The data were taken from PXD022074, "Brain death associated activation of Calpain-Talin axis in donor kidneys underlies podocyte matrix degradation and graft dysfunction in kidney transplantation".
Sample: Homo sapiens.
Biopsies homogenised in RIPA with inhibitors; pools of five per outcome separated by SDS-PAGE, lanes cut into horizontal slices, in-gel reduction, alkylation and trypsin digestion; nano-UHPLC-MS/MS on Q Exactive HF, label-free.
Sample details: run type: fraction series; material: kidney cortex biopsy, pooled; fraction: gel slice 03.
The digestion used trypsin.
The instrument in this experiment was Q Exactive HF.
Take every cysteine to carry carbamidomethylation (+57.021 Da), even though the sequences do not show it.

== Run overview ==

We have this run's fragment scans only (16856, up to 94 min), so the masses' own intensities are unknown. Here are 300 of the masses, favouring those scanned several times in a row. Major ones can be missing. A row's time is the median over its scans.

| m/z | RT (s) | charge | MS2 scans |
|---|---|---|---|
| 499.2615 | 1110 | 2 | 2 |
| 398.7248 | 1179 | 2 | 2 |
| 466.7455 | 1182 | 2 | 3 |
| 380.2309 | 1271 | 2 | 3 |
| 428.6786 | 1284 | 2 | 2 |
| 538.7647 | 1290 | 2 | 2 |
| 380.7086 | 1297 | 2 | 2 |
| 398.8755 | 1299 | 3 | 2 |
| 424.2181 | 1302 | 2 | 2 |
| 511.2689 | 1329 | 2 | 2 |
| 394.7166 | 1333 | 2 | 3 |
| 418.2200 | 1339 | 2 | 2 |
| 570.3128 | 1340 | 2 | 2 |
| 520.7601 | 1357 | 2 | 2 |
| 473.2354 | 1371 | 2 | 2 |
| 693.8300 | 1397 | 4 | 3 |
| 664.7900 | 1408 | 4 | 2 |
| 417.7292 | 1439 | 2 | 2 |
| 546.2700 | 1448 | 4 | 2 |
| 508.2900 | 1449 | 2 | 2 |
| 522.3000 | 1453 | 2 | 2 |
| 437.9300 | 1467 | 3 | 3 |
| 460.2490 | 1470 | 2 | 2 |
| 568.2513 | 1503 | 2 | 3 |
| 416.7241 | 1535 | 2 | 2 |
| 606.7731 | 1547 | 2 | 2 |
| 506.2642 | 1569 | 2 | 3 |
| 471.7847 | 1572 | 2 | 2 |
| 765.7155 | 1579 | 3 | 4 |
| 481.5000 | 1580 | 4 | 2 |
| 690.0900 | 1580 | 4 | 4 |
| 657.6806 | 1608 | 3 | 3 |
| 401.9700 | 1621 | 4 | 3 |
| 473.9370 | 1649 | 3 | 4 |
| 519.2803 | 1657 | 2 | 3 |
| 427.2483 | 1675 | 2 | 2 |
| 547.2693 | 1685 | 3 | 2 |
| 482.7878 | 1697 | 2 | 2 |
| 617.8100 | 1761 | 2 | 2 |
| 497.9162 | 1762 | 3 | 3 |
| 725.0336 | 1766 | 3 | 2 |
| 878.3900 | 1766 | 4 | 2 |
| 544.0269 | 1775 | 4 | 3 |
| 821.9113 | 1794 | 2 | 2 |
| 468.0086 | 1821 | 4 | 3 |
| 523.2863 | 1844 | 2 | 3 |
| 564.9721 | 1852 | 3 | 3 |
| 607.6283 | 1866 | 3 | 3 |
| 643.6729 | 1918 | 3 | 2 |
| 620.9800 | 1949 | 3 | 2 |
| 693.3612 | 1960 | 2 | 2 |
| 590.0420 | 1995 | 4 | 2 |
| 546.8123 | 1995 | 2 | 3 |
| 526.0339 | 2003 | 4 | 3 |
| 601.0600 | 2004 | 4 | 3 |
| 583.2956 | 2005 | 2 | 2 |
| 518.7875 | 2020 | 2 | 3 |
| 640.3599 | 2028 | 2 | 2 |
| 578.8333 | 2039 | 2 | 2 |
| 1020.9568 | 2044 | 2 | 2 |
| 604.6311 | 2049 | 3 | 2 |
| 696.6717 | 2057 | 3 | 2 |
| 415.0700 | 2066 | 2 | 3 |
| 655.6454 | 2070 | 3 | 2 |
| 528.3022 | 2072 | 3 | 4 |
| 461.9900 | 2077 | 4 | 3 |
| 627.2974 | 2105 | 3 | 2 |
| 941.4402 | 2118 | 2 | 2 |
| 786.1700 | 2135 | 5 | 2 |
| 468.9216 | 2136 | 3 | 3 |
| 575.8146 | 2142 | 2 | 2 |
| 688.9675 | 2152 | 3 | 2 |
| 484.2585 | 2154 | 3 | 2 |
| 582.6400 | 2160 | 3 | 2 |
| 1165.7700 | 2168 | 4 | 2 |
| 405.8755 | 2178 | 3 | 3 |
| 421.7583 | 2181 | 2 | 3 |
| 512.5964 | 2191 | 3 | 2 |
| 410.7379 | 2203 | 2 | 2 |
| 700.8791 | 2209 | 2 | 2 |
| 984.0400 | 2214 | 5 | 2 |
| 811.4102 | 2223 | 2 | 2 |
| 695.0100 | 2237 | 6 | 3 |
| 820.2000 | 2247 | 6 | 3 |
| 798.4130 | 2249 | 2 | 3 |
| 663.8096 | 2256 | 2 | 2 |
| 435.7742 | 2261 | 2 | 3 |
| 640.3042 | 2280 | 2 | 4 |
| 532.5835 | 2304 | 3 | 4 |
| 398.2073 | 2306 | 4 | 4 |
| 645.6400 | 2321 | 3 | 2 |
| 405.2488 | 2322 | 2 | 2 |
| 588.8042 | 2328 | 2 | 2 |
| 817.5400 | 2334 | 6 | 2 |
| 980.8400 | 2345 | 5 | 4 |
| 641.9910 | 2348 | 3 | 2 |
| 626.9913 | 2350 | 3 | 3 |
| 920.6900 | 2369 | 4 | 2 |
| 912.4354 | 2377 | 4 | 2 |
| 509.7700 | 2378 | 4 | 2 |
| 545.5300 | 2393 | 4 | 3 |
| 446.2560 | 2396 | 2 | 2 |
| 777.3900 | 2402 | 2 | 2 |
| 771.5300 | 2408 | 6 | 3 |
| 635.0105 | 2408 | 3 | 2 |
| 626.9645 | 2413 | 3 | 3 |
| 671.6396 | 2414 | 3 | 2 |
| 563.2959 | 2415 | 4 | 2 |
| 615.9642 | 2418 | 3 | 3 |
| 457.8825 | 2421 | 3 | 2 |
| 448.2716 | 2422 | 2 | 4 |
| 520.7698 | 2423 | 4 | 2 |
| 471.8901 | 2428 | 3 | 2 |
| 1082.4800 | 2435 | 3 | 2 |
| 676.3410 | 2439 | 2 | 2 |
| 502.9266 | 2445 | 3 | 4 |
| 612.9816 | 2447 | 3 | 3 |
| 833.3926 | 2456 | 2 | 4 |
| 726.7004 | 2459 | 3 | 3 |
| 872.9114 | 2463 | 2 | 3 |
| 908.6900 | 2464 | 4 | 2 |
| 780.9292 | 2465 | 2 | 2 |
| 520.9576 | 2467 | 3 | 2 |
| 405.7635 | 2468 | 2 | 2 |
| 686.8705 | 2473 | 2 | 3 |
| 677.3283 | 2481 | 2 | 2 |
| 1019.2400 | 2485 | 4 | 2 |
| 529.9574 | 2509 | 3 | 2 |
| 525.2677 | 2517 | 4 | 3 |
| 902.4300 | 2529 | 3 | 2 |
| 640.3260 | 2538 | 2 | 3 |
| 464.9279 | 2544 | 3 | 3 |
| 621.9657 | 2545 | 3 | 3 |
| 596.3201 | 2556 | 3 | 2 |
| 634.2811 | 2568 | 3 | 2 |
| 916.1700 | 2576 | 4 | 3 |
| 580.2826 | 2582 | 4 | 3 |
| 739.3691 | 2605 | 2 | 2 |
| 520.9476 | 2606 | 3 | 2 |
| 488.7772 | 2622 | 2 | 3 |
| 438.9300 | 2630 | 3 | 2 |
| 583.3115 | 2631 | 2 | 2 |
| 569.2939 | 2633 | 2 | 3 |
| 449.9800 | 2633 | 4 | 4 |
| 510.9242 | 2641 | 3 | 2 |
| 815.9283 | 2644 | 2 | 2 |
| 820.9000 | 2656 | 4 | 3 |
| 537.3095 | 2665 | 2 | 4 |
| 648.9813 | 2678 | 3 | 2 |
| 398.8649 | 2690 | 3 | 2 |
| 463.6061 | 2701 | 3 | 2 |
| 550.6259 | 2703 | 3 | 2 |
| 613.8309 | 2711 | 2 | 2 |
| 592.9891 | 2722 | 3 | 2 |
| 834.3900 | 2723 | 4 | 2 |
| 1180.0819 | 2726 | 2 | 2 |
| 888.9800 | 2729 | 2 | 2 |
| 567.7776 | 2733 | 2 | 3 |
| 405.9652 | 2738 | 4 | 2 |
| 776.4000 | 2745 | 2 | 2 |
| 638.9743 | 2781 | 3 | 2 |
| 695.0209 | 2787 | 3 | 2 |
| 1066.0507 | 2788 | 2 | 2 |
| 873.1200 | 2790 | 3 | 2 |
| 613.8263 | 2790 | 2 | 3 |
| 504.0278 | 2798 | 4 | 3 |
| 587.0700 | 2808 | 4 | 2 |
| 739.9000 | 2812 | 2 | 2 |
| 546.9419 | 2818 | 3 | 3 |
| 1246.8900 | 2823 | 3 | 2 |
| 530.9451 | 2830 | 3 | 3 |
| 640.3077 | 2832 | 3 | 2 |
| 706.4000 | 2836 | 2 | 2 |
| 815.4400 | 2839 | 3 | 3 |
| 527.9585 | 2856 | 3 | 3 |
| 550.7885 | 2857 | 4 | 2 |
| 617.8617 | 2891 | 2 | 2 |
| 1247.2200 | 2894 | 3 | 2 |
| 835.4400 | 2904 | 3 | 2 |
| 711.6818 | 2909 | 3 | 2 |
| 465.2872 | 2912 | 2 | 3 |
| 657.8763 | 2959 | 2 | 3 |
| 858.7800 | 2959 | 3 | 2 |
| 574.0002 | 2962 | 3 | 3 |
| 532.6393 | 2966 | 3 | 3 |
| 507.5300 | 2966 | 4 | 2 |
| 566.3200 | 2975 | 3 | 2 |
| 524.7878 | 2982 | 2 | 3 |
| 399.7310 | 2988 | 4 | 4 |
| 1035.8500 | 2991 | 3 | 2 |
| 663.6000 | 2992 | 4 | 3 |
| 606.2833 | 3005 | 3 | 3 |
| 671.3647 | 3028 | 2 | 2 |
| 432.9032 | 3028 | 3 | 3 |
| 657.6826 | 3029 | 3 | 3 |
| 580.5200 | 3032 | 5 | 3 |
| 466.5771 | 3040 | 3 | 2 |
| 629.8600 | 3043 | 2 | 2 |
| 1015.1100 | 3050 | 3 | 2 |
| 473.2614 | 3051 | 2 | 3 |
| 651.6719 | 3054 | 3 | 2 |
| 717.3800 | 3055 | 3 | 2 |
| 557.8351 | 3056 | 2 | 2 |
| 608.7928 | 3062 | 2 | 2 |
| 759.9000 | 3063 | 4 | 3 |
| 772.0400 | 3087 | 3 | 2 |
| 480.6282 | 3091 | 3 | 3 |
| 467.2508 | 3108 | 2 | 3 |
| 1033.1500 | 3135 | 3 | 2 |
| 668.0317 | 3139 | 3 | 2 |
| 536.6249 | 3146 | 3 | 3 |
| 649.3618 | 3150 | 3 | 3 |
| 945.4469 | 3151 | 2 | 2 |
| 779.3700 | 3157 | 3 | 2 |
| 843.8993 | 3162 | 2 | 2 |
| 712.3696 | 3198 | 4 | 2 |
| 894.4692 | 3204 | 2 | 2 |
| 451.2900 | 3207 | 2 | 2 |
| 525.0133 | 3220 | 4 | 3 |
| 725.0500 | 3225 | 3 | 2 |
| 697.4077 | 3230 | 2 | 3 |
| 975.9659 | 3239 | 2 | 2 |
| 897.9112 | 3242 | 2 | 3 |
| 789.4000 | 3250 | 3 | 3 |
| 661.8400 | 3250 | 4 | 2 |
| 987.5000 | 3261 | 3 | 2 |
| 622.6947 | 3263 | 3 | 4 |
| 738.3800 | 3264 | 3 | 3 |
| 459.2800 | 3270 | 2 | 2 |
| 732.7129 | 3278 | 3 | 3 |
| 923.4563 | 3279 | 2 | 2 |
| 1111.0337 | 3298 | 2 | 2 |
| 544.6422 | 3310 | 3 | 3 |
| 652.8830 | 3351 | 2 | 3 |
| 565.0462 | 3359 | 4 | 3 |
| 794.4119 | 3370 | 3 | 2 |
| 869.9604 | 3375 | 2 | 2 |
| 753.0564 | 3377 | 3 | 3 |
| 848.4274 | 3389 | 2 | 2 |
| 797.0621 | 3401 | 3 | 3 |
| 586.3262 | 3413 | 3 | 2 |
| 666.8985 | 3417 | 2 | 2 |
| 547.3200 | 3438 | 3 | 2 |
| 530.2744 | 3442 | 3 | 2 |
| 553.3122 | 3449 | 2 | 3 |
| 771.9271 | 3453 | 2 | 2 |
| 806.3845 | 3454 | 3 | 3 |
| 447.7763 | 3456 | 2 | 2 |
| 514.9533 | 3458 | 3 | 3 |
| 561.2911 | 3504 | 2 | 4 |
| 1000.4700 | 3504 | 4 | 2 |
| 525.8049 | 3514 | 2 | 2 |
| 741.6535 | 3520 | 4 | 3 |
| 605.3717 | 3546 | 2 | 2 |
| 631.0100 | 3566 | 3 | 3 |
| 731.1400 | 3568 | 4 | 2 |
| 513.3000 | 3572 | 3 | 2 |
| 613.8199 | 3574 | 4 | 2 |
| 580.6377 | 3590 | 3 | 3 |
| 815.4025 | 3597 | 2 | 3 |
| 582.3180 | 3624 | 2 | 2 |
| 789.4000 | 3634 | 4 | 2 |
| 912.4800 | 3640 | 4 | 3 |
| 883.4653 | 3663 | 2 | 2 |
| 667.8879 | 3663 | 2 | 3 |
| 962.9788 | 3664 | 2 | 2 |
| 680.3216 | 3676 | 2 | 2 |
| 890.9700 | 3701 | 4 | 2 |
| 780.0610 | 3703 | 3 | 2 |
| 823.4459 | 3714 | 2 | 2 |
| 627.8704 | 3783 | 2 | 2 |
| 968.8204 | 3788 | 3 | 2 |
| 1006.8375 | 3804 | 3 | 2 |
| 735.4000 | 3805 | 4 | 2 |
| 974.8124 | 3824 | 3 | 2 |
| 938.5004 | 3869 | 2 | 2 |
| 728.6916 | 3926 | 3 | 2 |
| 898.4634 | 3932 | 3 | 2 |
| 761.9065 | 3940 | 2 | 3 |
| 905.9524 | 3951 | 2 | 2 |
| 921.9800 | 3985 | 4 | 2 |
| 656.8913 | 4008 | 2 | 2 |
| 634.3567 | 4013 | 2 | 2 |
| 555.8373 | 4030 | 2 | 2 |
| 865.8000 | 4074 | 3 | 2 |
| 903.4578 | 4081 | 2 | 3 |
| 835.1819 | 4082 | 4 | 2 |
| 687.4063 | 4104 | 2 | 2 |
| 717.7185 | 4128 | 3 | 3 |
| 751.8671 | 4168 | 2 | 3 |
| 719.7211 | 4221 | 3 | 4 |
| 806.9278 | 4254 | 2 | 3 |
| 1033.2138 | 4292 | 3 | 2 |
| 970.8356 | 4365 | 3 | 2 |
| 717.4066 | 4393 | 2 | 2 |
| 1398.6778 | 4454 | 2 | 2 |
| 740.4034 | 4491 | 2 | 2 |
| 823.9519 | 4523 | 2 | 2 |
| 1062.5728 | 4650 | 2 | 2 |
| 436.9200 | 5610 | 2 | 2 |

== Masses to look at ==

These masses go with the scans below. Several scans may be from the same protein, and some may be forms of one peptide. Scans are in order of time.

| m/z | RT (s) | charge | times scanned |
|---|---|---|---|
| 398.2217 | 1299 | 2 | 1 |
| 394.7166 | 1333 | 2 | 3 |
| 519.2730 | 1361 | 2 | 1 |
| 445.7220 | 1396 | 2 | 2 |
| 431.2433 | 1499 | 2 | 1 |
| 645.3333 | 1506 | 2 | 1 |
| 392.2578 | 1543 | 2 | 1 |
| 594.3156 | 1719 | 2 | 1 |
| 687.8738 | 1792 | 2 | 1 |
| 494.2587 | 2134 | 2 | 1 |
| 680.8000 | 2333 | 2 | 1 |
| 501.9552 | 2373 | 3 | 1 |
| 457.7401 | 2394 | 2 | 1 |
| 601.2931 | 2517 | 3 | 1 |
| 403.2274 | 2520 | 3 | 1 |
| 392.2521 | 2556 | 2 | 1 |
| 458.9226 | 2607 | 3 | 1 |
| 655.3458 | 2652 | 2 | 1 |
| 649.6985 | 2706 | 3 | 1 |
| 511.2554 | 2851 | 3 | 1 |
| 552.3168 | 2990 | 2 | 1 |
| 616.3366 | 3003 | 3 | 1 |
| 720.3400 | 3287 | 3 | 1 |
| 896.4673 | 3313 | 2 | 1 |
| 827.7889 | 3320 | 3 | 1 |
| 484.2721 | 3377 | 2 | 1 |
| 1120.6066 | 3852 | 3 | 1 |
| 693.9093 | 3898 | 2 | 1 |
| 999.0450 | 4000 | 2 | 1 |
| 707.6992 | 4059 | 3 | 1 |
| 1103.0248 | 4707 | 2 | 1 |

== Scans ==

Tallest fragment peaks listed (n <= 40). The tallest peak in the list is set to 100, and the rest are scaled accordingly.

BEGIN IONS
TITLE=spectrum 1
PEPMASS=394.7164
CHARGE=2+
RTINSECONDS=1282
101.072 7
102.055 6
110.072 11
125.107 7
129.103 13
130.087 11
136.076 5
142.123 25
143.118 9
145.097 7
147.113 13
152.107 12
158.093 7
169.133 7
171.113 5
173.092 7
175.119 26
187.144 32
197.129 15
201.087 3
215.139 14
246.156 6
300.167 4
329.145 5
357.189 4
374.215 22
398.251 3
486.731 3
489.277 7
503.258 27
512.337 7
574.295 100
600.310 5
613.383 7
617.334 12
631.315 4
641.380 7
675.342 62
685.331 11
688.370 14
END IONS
Annotated peaks: 101.072 is immonium Q | 102.055 is immonium E | 145.097 is internal TA-28 | 158.093 is y1-17 | 173.092 is internal TA | 175.119 is y1 | 187.144 is a2 | 197.129 is b2-18 | 201.087 is internal AE | 215.139 is b2 | 246.156 is y2 | 329.145 is internal AEQ | 357.189 is y3-17 | 374.215 is y3 | 503.258 is y4 | 574.295 is y5 | 675.342 is y6
Possible sequences:
1. LTAEQAR, probability 99%

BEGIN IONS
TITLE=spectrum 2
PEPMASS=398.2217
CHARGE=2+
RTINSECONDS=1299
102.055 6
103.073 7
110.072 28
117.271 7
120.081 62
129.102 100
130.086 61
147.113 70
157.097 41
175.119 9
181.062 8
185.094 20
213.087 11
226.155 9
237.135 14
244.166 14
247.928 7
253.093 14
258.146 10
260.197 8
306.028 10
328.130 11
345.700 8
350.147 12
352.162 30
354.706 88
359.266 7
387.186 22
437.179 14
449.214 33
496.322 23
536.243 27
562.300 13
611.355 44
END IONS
Annotated peaks: 110.072 is immonium H | 129.102 is y1-18 | 130.086 is y1-17 | 147.113 is y1 | 157.097 is a2 | 185.094 is b2 | 213.087 is internal PD | 237.135 is internal HV | 253.093 is internal DH | 260.197 is y2 | 345.700 is y6-18^2+ | 350.147 is internal PDH | 352.162 is internal DHV | 354.706 is y6^2+ | 359.266 is y3 | 437.179 is b4 | 449.214 is internal PDHV | 496.322 is y4 | 536.243 is b5 | 562.300 is internal PDHVL | 611.355 is y5
Possible sequences:
1. SPDHVLK, probability 99%

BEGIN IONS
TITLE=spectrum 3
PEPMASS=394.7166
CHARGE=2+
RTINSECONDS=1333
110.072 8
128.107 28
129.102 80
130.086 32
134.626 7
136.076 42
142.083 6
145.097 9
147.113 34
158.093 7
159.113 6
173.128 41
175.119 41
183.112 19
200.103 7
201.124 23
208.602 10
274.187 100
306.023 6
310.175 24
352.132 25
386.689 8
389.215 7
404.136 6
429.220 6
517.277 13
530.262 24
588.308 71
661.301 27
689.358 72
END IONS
Annotated peaks: 158.093 is y1-17 | 173.128 is a2 | 175.119 is y1 | 183.112 is b2-18 | 200.103 is internal AQ | 201.124 is b2 | 274.187 is y2 | 389.215 is y3 | 517.277 is y4 | 588.308 is y5 | 689.358 is y6
Possible sequences:
1. VTAQDVR, probability 99%

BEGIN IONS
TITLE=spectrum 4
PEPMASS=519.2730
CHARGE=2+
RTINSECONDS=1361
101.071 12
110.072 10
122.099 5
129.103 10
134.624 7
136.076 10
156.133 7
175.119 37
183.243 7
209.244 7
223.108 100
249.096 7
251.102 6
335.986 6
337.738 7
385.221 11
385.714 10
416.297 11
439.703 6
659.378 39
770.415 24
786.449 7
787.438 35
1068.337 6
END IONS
Annotated peaks: 101.071 is immonium Q | 136.076 is immonium Y | 175.119 is y1 | 223.108 is a2 | 251.102 is b2 | 385.221 is y6-18^2+ | 385.714 is y6-17^2+ | 416.297 is y3 | 659.378 is y5 | 770.415 is y6-17 | 787.438 is y6
Possible sequences:
1. SYQNEIKR, probability 98%

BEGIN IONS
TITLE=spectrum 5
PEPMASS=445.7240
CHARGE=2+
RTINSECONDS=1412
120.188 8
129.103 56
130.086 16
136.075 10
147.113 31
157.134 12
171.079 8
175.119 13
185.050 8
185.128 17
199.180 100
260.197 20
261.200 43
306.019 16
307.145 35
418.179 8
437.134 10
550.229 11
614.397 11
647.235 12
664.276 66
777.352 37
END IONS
Annotated peaks: 129.103 is y1-18 | 130.086 is y1-17 | 147.113 is y1 | 199.180 is a2 | 307.145 is y2 | 418.179 is y3-17 | 550.229 is y4 | 647.235 is y5-17 | 664.276 is y5 | 777.352 is y6
Possible sequences:
1. LLNDQCK, probability 99%

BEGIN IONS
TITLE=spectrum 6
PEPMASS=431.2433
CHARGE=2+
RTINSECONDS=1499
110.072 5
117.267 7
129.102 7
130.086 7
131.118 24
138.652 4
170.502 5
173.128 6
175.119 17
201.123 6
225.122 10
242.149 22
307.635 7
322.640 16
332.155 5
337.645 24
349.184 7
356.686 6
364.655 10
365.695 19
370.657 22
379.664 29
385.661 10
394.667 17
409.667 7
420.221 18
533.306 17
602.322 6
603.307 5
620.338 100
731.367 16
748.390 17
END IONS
Annotated peaks: 173.128 is internal SL-28 | 175.119 is y1 | 201.123 is internal SL | 225.122 is b2-17 | 242.149 is b2 | 332.155 is y3-17 | 349.184 is y3 | 365.695 is y7-18^2+ | 420.221 is y4 | 533.306 is y5 | 602.322 is y6-18 | 603.307 is y6-17 | 620.338 is y6 | 731.367 is y7-17 | 748.390 is y7
Possible sequences:
1. IQSLASSR, probability 99%

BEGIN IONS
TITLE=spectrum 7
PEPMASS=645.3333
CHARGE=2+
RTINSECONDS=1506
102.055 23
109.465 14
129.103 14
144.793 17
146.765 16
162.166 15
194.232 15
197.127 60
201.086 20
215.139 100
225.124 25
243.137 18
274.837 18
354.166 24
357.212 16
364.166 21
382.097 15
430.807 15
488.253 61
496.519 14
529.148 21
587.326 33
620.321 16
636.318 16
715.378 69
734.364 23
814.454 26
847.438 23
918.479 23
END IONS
Annotated peaks: 102.055 is a1 | 129.103 is y1-18 | 201.086 is internal EA | 215.139 is a2 | 225.124 is b2-18 | 243.137 is b2 | 354.166 is b3-18 | 364.166 is y3 | 620.321 is y5 | 636.318 is p-18^2+ | 734.364 is y6 | 847.438 is y7 | 918.479 is y8
Possible sequences:
1. ELEALNKQCGK, probability 90%

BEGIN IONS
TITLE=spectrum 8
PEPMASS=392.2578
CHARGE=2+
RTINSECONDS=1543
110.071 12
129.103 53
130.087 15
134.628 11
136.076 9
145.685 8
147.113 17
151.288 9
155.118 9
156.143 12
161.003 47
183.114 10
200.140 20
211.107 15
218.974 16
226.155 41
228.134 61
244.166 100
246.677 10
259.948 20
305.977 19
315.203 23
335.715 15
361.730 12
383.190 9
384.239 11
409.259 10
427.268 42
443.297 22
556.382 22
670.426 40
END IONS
Annotated peaks: 129.103 is y1-18 | 130.087 is y1-17 | 147.113 is y1 | 200.140 is a2 | 211.107 is b2-17 | 226.155 is b4-18^2+ | 228.134 is b2 | 244.166 is y2 | 315.203 is y3 | 335.715 is y6^2+ | 427.268 is internal NIKA | 443.297 is y4 | 556.382 is y5 | 670.426 is y6
Possible sequences:
1. LNIKAPK, probability 35%
2. LNLKAPK, probability 30%
3. INIKAPK, probability 30%
The I/L forms fit the peaks equally well.

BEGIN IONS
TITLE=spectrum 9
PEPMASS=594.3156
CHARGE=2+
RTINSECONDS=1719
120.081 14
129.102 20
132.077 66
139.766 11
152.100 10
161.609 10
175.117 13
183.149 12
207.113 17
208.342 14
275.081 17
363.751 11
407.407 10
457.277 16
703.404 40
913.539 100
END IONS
Annotated peaks: 175.117 is y1 | 275.081 is b2 | 457.277 is y8^2+ | 703.404 is y6 | 913.539 is y8
Possible sequences:
1. NCPISAKLER, probability 90%

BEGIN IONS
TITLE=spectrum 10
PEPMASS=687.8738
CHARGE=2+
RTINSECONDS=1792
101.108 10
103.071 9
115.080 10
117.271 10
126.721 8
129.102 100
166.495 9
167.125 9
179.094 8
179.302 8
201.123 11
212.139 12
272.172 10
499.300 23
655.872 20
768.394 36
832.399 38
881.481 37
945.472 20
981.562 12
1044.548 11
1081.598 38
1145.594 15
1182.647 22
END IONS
Annotated peaks: 101.108 is a1 | 212.139 is b2-18 | 272.172 is y2 | 499.300 is y4 | 655.872 is p-64^2+ | 768.394 is y7-64 | 832.399 is y7 | 881.481 is y8-64 | 945.472 is y8 | 1044.548 is y9 | 1081.598 is y10-64 | 1145.594 is y10 | 1182.647 is y11-64
Possible sequences:
1. KTTVLAM(ox)DQVPR, probability 99%

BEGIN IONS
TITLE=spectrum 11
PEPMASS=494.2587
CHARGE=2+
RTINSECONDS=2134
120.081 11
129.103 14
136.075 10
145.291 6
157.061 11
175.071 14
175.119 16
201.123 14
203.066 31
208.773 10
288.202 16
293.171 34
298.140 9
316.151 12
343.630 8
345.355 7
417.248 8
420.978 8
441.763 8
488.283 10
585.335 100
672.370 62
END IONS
Annotated peaks: 175.071 is a2 | 175.119 is y1 | 201.123 is internal LS | 203.066 is b2 | 288.202 is y2 | 293.171 is y5^2+ | 298.140 is b3-18 | 316.151 is b3 | 417.248 is y3 | 488.283 is y4 | 585.335 is y5 | 672.370 is y6
Possible sequences:
1. SDLSPAEIR, probability 99%

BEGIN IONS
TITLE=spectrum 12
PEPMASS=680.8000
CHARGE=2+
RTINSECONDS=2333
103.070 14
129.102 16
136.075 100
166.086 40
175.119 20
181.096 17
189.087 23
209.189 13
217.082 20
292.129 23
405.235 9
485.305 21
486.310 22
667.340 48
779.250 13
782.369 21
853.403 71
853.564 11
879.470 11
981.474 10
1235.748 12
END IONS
Annotated peaks: 136.075 is immonium Y | 175.119 is y1 | 189.087 is a2 | 217.082 is b2 | 292.129 is internal YQ | 667.340 is y5 | 782.369 is y6 | 853.403 is y7 | 981.474 is y8
Possible sequences:
1. SEYQADYESLR, probability 90%

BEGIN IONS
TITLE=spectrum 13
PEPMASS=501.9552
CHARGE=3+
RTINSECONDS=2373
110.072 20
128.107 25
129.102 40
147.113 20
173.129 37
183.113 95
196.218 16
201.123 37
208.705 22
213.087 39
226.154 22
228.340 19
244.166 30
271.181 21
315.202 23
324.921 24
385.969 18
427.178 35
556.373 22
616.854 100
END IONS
Annotated peaks: 110.072 is immonium H | 129.102 is y1-18 | 147.113 is y1 | 173.129 is a2 | 183.113 is b2-18 | 201.123 is b2 | 213.087 is internal PD | 226.154 is y2-18 | 244.166 is y2 | 315.202 is y3 | 616.854 is y11^2+
Possible sequences:
1. VTAPDVDLHLKAPK, probability 90%

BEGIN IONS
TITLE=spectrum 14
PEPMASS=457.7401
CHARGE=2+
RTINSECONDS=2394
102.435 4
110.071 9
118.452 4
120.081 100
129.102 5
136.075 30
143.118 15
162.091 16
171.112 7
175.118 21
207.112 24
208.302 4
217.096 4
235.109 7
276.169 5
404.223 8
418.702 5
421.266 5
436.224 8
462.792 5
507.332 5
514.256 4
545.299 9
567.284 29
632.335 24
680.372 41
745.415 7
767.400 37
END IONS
Annotated peaks: 120.081 is immonium F | 136.075 is immonium Y | 175.118 is y1 | 207.112 is a2 | 217.096 is b2-18 | 235.109 is b2 | 276.169 is y2 | 404.223 is y3 | 567.284 is y4 | 680.372 is y5 | 767.400 is y6
Possible sequences:
1. FSLYQTR, probability 99%

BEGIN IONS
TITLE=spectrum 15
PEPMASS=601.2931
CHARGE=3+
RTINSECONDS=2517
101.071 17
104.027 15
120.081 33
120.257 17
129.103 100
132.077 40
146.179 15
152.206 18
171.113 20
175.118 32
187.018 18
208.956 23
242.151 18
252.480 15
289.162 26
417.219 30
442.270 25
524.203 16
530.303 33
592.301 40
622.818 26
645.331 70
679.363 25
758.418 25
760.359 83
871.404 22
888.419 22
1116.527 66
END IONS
Annotated peaks: 101.071 is immonium Q | 175.118 is y1 | 242.151 is internal LQ | 289.162 is y2 | 417.219 is y3 | 530.303 is y4 | 622.818 is y10^2+ | 645.331 is y5 | 679.363 is y11^2+ | 760.359 is y6 | 888.419 is y7 | 1116.527 is y9
Possible sequences:
1. NQSDLKDLQDDIQNR, probability 99%

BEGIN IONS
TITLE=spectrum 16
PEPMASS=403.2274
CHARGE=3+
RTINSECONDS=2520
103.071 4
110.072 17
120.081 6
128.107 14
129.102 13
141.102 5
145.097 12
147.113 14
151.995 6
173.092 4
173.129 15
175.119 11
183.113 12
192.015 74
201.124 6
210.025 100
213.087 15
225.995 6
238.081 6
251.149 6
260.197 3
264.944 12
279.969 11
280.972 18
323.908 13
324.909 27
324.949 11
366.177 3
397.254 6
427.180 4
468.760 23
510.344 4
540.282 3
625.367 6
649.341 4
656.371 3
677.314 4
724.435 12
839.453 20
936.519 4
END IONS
Against scan 13, the neutral mass is about 296.18 Da lighter. Shared peaks include that scan's b2 and y1. Shifted by that mass, divided by the ion's charge: scan 13's y11^2+ to 468.760 (y8^2+ here).
Annotated peaks: 110.072 is immonium H | 129.102 is y1-18 | 147.113 is y1 | 173.129 is a2 | 183.113 is b2-18 | 201.124 is b2 | 260.197 is y2 | 366.177 is internal DLH | 397.254 is y3 | 427.180 is internal PDVD | 468.760 is y8^2+ | 510.344 is y4 | 625.367 is y5 | 724.435 is y6 | 839.453 is y7 | 936.519 is y8
Possible sequences:
1. VTAPDVDLHLK, probability 99%

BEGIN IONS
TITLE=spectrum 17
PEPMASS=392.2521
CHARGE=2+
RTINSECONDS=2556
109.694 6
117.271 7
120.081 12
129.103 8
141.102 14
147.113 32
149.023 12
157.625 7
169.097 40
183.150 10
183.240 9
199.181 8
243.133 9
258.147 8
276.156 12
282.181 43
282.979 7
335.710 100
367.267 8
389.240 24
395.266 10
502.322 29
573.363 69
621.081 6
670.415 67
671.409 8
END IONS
Annotated peaks: 129.103 is y1-18 | 141.102 is internal PA-28 | 147.113 is y1 | 169.097 is internal PA | 183.150 is a2 | 243.133 is internal LE | 258.147 is y2-18 | 276.156 is y2 | 282.181 is b3 | 335.710 is y6^2+ | 389.240 is y3 | 395.266 is b4 | 502.322 is y4 | 573.363 is y5 | 670.415 is y6
Possible sequences:
1. LPALLEK, probability 99%

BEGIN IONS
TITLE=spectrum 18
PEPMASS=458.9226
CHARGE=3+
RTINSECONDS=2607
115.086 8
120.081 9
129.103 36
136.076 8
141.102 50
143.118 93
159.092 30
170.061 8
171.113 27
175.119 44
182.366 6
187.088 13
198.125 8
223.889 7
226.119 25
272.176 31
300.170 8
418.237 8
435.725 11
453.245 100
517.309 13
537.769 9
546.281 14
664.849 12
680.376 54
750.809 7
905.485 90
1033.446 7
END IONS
Annotated peaks: 136.076 is immonium Y | 143.118 is a2 | 159.092 is immonium W | 171.113 is b2 | 175.119 is y1 | 198.125 is internal PQ-28 | 226.119 is internal PQ | 272.176 is internal IW-28 | 300.170 is internal IW | 418.237 is y3 | 453.245 is y7^2+ | 517.309 is y4 | 537.769 is y8-17^2+ | 546.281 is y8^2+ | 680.376 is y5 | 905.485 is y7
Possible sequences:
1. AVIWPQYVKDR, probability 99%

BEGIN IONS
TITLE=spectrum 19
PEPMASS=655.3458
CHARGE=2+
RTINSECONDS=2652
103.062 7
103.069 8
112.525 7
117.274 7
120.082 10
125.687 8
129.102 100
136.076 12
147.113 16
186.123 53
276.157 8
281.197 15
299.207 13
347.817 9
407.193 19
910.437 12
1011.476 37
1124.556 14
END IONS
Annotated peaks: 120.082 is immonium F | 129.102 is y1-18 | 147.113 is y1 | 186.123 is b2 | 276.157 is y2 | 281.197 is b3-18 | 299.207 is b3 | 407.193 is y3 | 910.437 is y7 | 1011.476 is y8 | 1124.556 is y9
Possible sequences:
1. GKLTFENIMEK, probability 99%

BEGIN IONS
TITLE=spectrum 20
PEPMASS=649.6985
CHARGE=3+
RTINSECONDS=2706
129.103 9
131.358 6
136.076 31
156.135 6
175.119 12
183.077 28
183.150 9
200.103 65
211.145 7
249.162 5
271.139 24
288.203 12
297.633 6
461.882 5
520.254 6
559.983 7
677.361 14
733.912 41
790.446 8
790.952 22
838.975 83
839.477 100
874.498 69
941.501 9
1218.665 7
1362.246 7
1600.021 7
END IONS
Annotated peaks: none made
Possible sequences: no confident match

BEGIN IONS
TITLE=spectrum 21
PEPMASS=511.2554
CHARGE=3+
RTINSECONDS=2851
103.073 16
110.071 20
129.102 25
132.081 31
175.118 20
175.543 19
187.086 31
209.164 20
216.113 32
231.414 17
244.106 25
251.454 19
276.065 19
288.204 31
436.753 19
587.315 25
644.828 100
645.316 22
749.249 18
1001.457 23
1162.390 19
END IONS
Annotated peaks: 175.118 is y1 | 216.113 is a2 | 244.106 is b2 | 288.204 is y2 | 436.753 is y7^2+ | 587.315 is y10^2+ | 644.828 is y11^2+
Possible sequences:
1. GWDSVDREVAEIR, probability 90%

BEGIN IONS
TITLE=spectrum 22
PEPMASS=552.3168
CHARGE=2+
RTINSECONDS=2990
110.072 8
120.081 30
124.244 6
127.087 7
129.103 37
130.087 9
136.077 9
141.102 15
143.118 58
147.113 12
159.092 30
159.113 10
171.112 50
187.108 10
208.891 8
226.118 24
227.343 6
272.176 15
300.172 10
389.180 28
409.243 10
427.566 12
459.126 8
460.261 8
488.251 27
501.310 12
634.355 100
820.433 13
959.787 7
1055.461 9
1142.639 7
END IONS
Against scan 18, the neutral mass is about 271.13 Da lighter. The peaks in common include scan 18's b2. Moved by the same mass: that scan's y3 to 147.113 (y1 here), y5 to 409.243 (y3 here), y7 to 634.355 (y5 here).
Annotated peaks: 129.103 is y1-18 | 130.087 is y1-17 | 136.077 is immonium Y | 143.118 is a2 | 147.113 is y1 | 159.092 is immonium W | 171.112 is b2 | 226.118 is internal PQ | 272.176 is internal IW-28 | 300.172 is internal IW | 389.180 is internal PQY | 409.243 is y3 | 488.251 is internal PQYV | 634.355 is y5 | 820.433 is y6
Possible sequences:
1. AVIWPQYVK, probability 99%

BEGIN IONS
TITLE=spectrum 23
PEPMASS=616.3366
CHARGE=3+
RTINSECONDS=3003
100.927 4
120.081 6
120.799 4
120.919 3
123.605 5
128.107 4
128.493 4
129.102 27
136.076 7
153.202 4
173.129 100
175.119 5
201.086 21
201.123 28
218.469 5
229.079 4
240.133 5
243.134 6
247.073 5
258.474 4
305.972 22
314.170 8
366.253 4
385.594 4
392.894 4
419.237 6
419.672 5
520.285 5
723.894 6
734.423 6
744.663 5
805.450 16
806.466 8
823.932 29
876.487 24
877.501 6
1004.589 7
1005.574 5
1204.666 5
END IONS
Annotated peaks: 120.081 is immonium F | 173.129 is a2 | 175.119 is y1 | 201.086 is internal AE | 201.123 is b2 | 243.134 is internal EL | 314.170 is internal AEL | 419.237 is y3 | 520.285 is y4 | 723.894 is y13^2+ | 734.423 is y6 | 805.450 is y7 | 823.932 is y15^2+ | 876.487 is y8 | 1004.589 is y9 | 1204.666 is y11
Possible sequences:
1. TVAELEAEKAATITPFR, probability 99%

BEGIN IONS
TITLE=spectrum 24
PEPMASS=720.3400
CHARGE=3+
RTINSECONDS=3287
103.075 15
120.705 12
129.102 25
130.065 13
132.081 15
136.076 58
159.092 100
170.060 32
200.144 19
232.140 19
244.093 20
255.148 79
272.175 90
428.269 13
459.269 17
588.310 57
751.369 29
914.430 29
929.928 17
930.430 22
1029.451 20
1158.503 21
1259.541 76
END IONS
Annotated peaks: 136.076 is immonium Y | 159.092 is immonium W | 232.140 is y2 | 244.093 is internal NE | 272.175 is a2 | 459.269 is y4 | 588.310 is y5 | 751.369 is y6 | 914.430 is y7 | 929.928 is y15^2+ | 930.430 is y15^2+ M+1 | 1029.451 is y8 | 1158.503 is y9 | 1259.541 is y10
Possible sequences:
1. WLDINEKTEDYYENLGR selected as M+1, probability 90%
2. WLDIN(deam)EKTEDYYENLGR, probability 5%
A deamidated peptide is hard to tell from a heavier isotope of the unmodified one.

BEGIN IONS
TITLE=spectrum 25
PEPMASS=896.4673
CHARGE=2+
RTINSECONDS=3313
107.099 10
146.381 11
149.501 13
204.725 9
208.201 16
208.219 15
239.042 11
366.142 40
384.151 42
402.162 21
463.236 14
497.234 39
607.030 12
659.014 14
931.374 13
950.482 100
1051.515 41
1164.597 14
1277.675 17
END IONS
Annotated peaks: 384.151 is b4-18 | 402.162 is b4 | 497.234 is b5-18 | 1051.515 is y10 | 1164.597 is y11 | 1277.675 is y12
Possible sequences:
1. AENSIILNGSVMVSTTR, probability 90%

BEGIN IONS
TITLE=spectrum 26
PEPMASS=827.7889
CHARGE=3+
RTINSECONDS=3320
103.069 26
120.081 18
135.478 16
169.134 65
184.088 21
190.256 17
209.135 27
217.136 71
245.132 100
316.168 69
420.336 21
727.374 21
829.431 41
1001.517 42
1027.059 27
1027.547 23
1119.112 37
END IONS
Annotated peaks: 217.136 is a2 | 245.132 is b2 | 316.168 is b3 | 1027.059 is y18^2+ | 1119.112 is y20^2+
Possible sequences:
1. LMALGPIRLEQDQTTAQLQVQK, probability 60%

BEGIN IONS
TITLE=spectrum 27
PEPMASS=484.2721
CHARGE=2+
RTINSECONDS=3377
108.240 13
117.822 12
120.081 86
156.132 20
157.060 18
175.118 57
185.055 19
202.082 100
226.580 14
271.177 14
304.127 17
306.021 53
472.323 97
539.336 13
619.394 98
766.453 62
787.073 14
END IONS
Annotated peaks: 120.081 is immonium F | 175.118 is y1 | 185.055 is b2-17 | 202.082 is b2 | 271.177 is y2-17 | 472.323 is y4 | 619.394 is y5 | 766.453 is y6
Possible sequences:
1. SNFFAIIR, probability 99%

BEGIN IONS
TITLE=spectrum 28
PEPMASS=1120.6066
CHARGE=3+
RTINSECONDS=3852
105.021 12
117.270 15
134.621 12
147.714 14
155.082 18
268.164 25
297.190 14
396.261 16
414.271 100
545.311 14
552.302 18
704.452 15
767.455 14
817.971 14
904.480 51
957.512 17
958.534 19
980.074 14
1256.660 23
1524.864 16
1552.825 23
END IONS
Annotated peaks: 155.082 is internal GP | 268.164 is internal GLP | 396.261 is y4-18 | 414.271 is y4 | 545.311 is y5 | 904.480 is y18^2+ | 957.512 is y9 | 1256.660 is y12 | 1552.825 is b18
Possible sequences:
1. GSLGATGEIKGPTVGGGLPGIGVQGLEGNLQMPGIK, probability 60%

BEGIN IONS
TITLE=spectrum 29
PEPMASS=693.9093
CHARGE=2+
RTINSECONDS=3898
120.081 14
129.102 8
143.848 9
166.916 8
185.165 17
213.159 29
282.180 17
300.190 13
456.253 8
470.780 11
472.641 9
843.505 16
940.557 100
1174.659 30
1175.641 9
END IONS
Annotated peaks: 120.081 is immonium F | 185.165 is a2 | 213.159 is b2 | 282.180 is b3-18 | 300.190 is b3 | 470.780 is y10^2+ | 843.505 is y9 | 940.557 is y10 | 1174.659 is y12
Possible sequences:
1. VLSFPGGSLLLAGR, probability 90%

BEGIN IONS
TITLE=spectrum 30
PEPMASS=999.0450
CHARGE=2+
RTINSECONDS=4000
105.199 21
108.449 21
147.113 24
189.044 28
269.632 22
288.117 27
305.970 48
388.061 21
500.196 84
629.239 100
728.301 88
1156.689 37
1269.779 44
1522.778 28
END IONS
Annotated peaks: 147.113 is y1 | 288.117 is internal TGE | 500.196 is b5 | 629.239 is b6 | 728.301 is b7 | 1156.689 is y10 | 1269.779 is y11
Possible sequences:
1. (pyro)-QTTGEEVLLIQEKLDGIK, probability 90%

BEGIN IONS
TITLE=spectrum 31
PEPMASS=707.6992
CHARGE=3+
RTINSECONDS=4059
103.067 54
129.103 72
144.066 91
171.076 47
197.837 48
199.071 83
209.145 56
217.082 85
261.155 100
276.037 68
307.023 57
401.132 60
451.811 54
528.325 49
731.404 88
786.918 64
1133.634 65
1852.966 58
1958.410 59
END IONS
Annotated peaks: 129.103 is y1-18 | 199.071 is b2-18 | 217.082 is b2 | 261.155 is y2 | 401.132 is b4-18 | 731.404 is y12^2+ | 786.918 is y13-17^2+ | 1133.634 is y9
Possible sequences:
1. DTDSLQSQIEDVRLFLNK, probability 60%

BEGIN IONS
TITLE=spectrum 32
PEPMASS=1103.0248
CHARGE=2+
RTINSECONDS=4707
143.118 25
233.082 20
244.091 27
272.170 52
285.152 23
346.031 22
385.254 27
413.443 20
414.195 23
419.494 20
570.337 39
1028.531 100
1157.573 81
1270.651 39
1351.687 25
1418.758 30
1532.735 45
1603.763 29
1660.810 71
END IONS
Annotated peaks: 143.118 is a2 | 244.091 is internal EN | 272.170 is y2 | 385.254 is y3 | 414.195 is b4 | 570.337 is y5 | 1028.531 is y9 | 1157.573 is y10 | 1270.651 is y11 | 1532.735 is y13 | 1660.810 is y15
Possible sequences:
1. GLENMGADFLESLEEGQLPR, probability 90%

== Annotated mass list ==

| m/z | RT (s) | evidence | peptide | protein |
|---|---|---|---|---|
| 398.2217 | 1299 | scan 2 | SPDHVLK | MACF1 |
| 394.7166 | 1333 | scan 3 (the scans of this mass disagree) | VTAQDVR | MSN |
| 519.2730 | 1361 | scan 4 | SYQNEIKR | SYNE2 |
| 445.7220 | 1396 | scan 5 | LLNDQCK | SYNE2 |
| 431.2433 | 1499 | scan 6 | IQSLASSR | MACF1 |
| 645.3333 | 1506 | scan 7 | ELEALNKQCGK | MACF1 |
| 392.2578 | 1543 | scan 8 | LNIKAPK (I or L uncertain) | AHNAK |
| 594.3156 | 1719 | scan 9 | NCPISAKLER | MACF1 |
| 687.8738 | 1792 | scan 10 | KTTVLAM(ox)DQVPR | NNT |
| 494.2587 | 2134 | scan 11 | SDLSPAEIR | SLC28A1 |
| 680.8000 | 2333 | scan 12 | SEYQADYESLR | APOB |
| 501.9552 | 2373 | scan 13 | VTAPDVDLHLKAPK | AHNAK |
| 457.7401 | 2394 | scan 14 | FSLYQTR | SYNE2 |
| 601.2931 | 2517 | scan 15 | NQSDLKDLQDDIQNR | MACF1 |
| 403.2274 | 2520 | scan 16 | VTAPDVDLHLK | AHNAK |
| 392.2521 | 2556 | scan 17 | LPALLEK | ITPR1 (or a close relative) |
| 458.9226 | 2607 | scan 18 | AVIWPQYVKDR | GHITM |
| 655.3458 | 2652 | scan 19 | GKLTFENIMEK | SYNE2 |
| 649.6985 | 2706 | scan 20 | unlabelled | - |
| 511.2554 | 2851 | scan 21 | GWDSVDREVAEIR | SLC2A5 |
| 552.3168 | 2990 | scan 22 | AVIWPQYVK | GHITM |
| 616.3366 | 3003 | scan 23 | TVAELEAEKAATITPFR | NNT |
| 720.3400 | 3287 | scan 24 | WLDINEKTEDYYENLGR selected as M+1 | SYNE2 |
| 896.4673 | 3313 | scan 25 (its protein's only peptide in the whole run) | AENSIILNGSVMVSTTR | SGCB (rests on one peptide) |
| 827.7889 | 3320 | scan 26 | LMALGPIRLEQDQTTAQLQVQK (uncertain) | MACF1, if the peptide is right |
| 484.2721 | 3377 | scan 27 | SNFFAIIR | SYNE2 |
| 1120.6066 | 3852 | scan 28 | GSLGATGEIKGPTVGGGLPGIGVQGLEGNLQMPGIK (uncertain) | AHNAK, if the peptide is right |
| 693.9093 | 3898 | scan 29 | VLSFPGGSLLLAGR | DYNC2H1 |
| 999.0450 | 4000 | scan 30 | (pyro)-QTTGEEVLLIQEKLDGIK | MACF1 |
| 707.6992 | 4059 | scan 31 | DTDSLQSQIEDVRLFLNK (uncertain) | MACF1, if the peptide is right |
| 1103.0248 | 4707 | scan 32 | GLENMGADFLESLEEGQLPR | SLC28A1 |

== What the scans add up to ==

- Scans 2, 6, 7, 9, 15 and 30: 6 peptides of Microtubule-actin cross-linking factor 1, isoforms 1/2/3/4/5 (MACF1, Q9UPN3). These scans cover residues 862-868, 1071-1078, 3655-3669, 4824-4833, 5206-5216 and 5523-5540 of its 7388 residues. Scans 26 and 31 may belong here too.
- Scans 4, 5, 14, 19, 24 and 27: 6 peptides of Nesprin-2 (SYNE2, Q8WXH0). These scans cover residues 1627-1643, 1839-1845, 2837-2844, 3631-3641, 4637-4644 and 5732-5738 of its 6885 residues.
- Scans 8, 13 and 16: 3 peptides of Neuroblast differentiation-associated protein AHNAK (AHNAK, Q09666). These scans cover residues 1586-1592 and 4916-4929 of its 5890 residues. Scan 28 may belong here too.
- Scans 10 and 23: 2 peptides of NAD(P) transhydrogenase, mitochondrial (NNT, Q13423). These scans cover residues 171-182 and 454-470 of its 1086 residues.
- Scans 11 and 32: 2 peptides of Sodium/nucleoside cotransporter 1 (SLC28A1, O00337). These scans cover residues 20-48 of its 649 residues.
- Scans 18 and 22: 2 peptides of Growth hormone-inducible transmembrane protein (GHITM, Q9H3K2). These scans cover residues 113-123 of its 345 residues.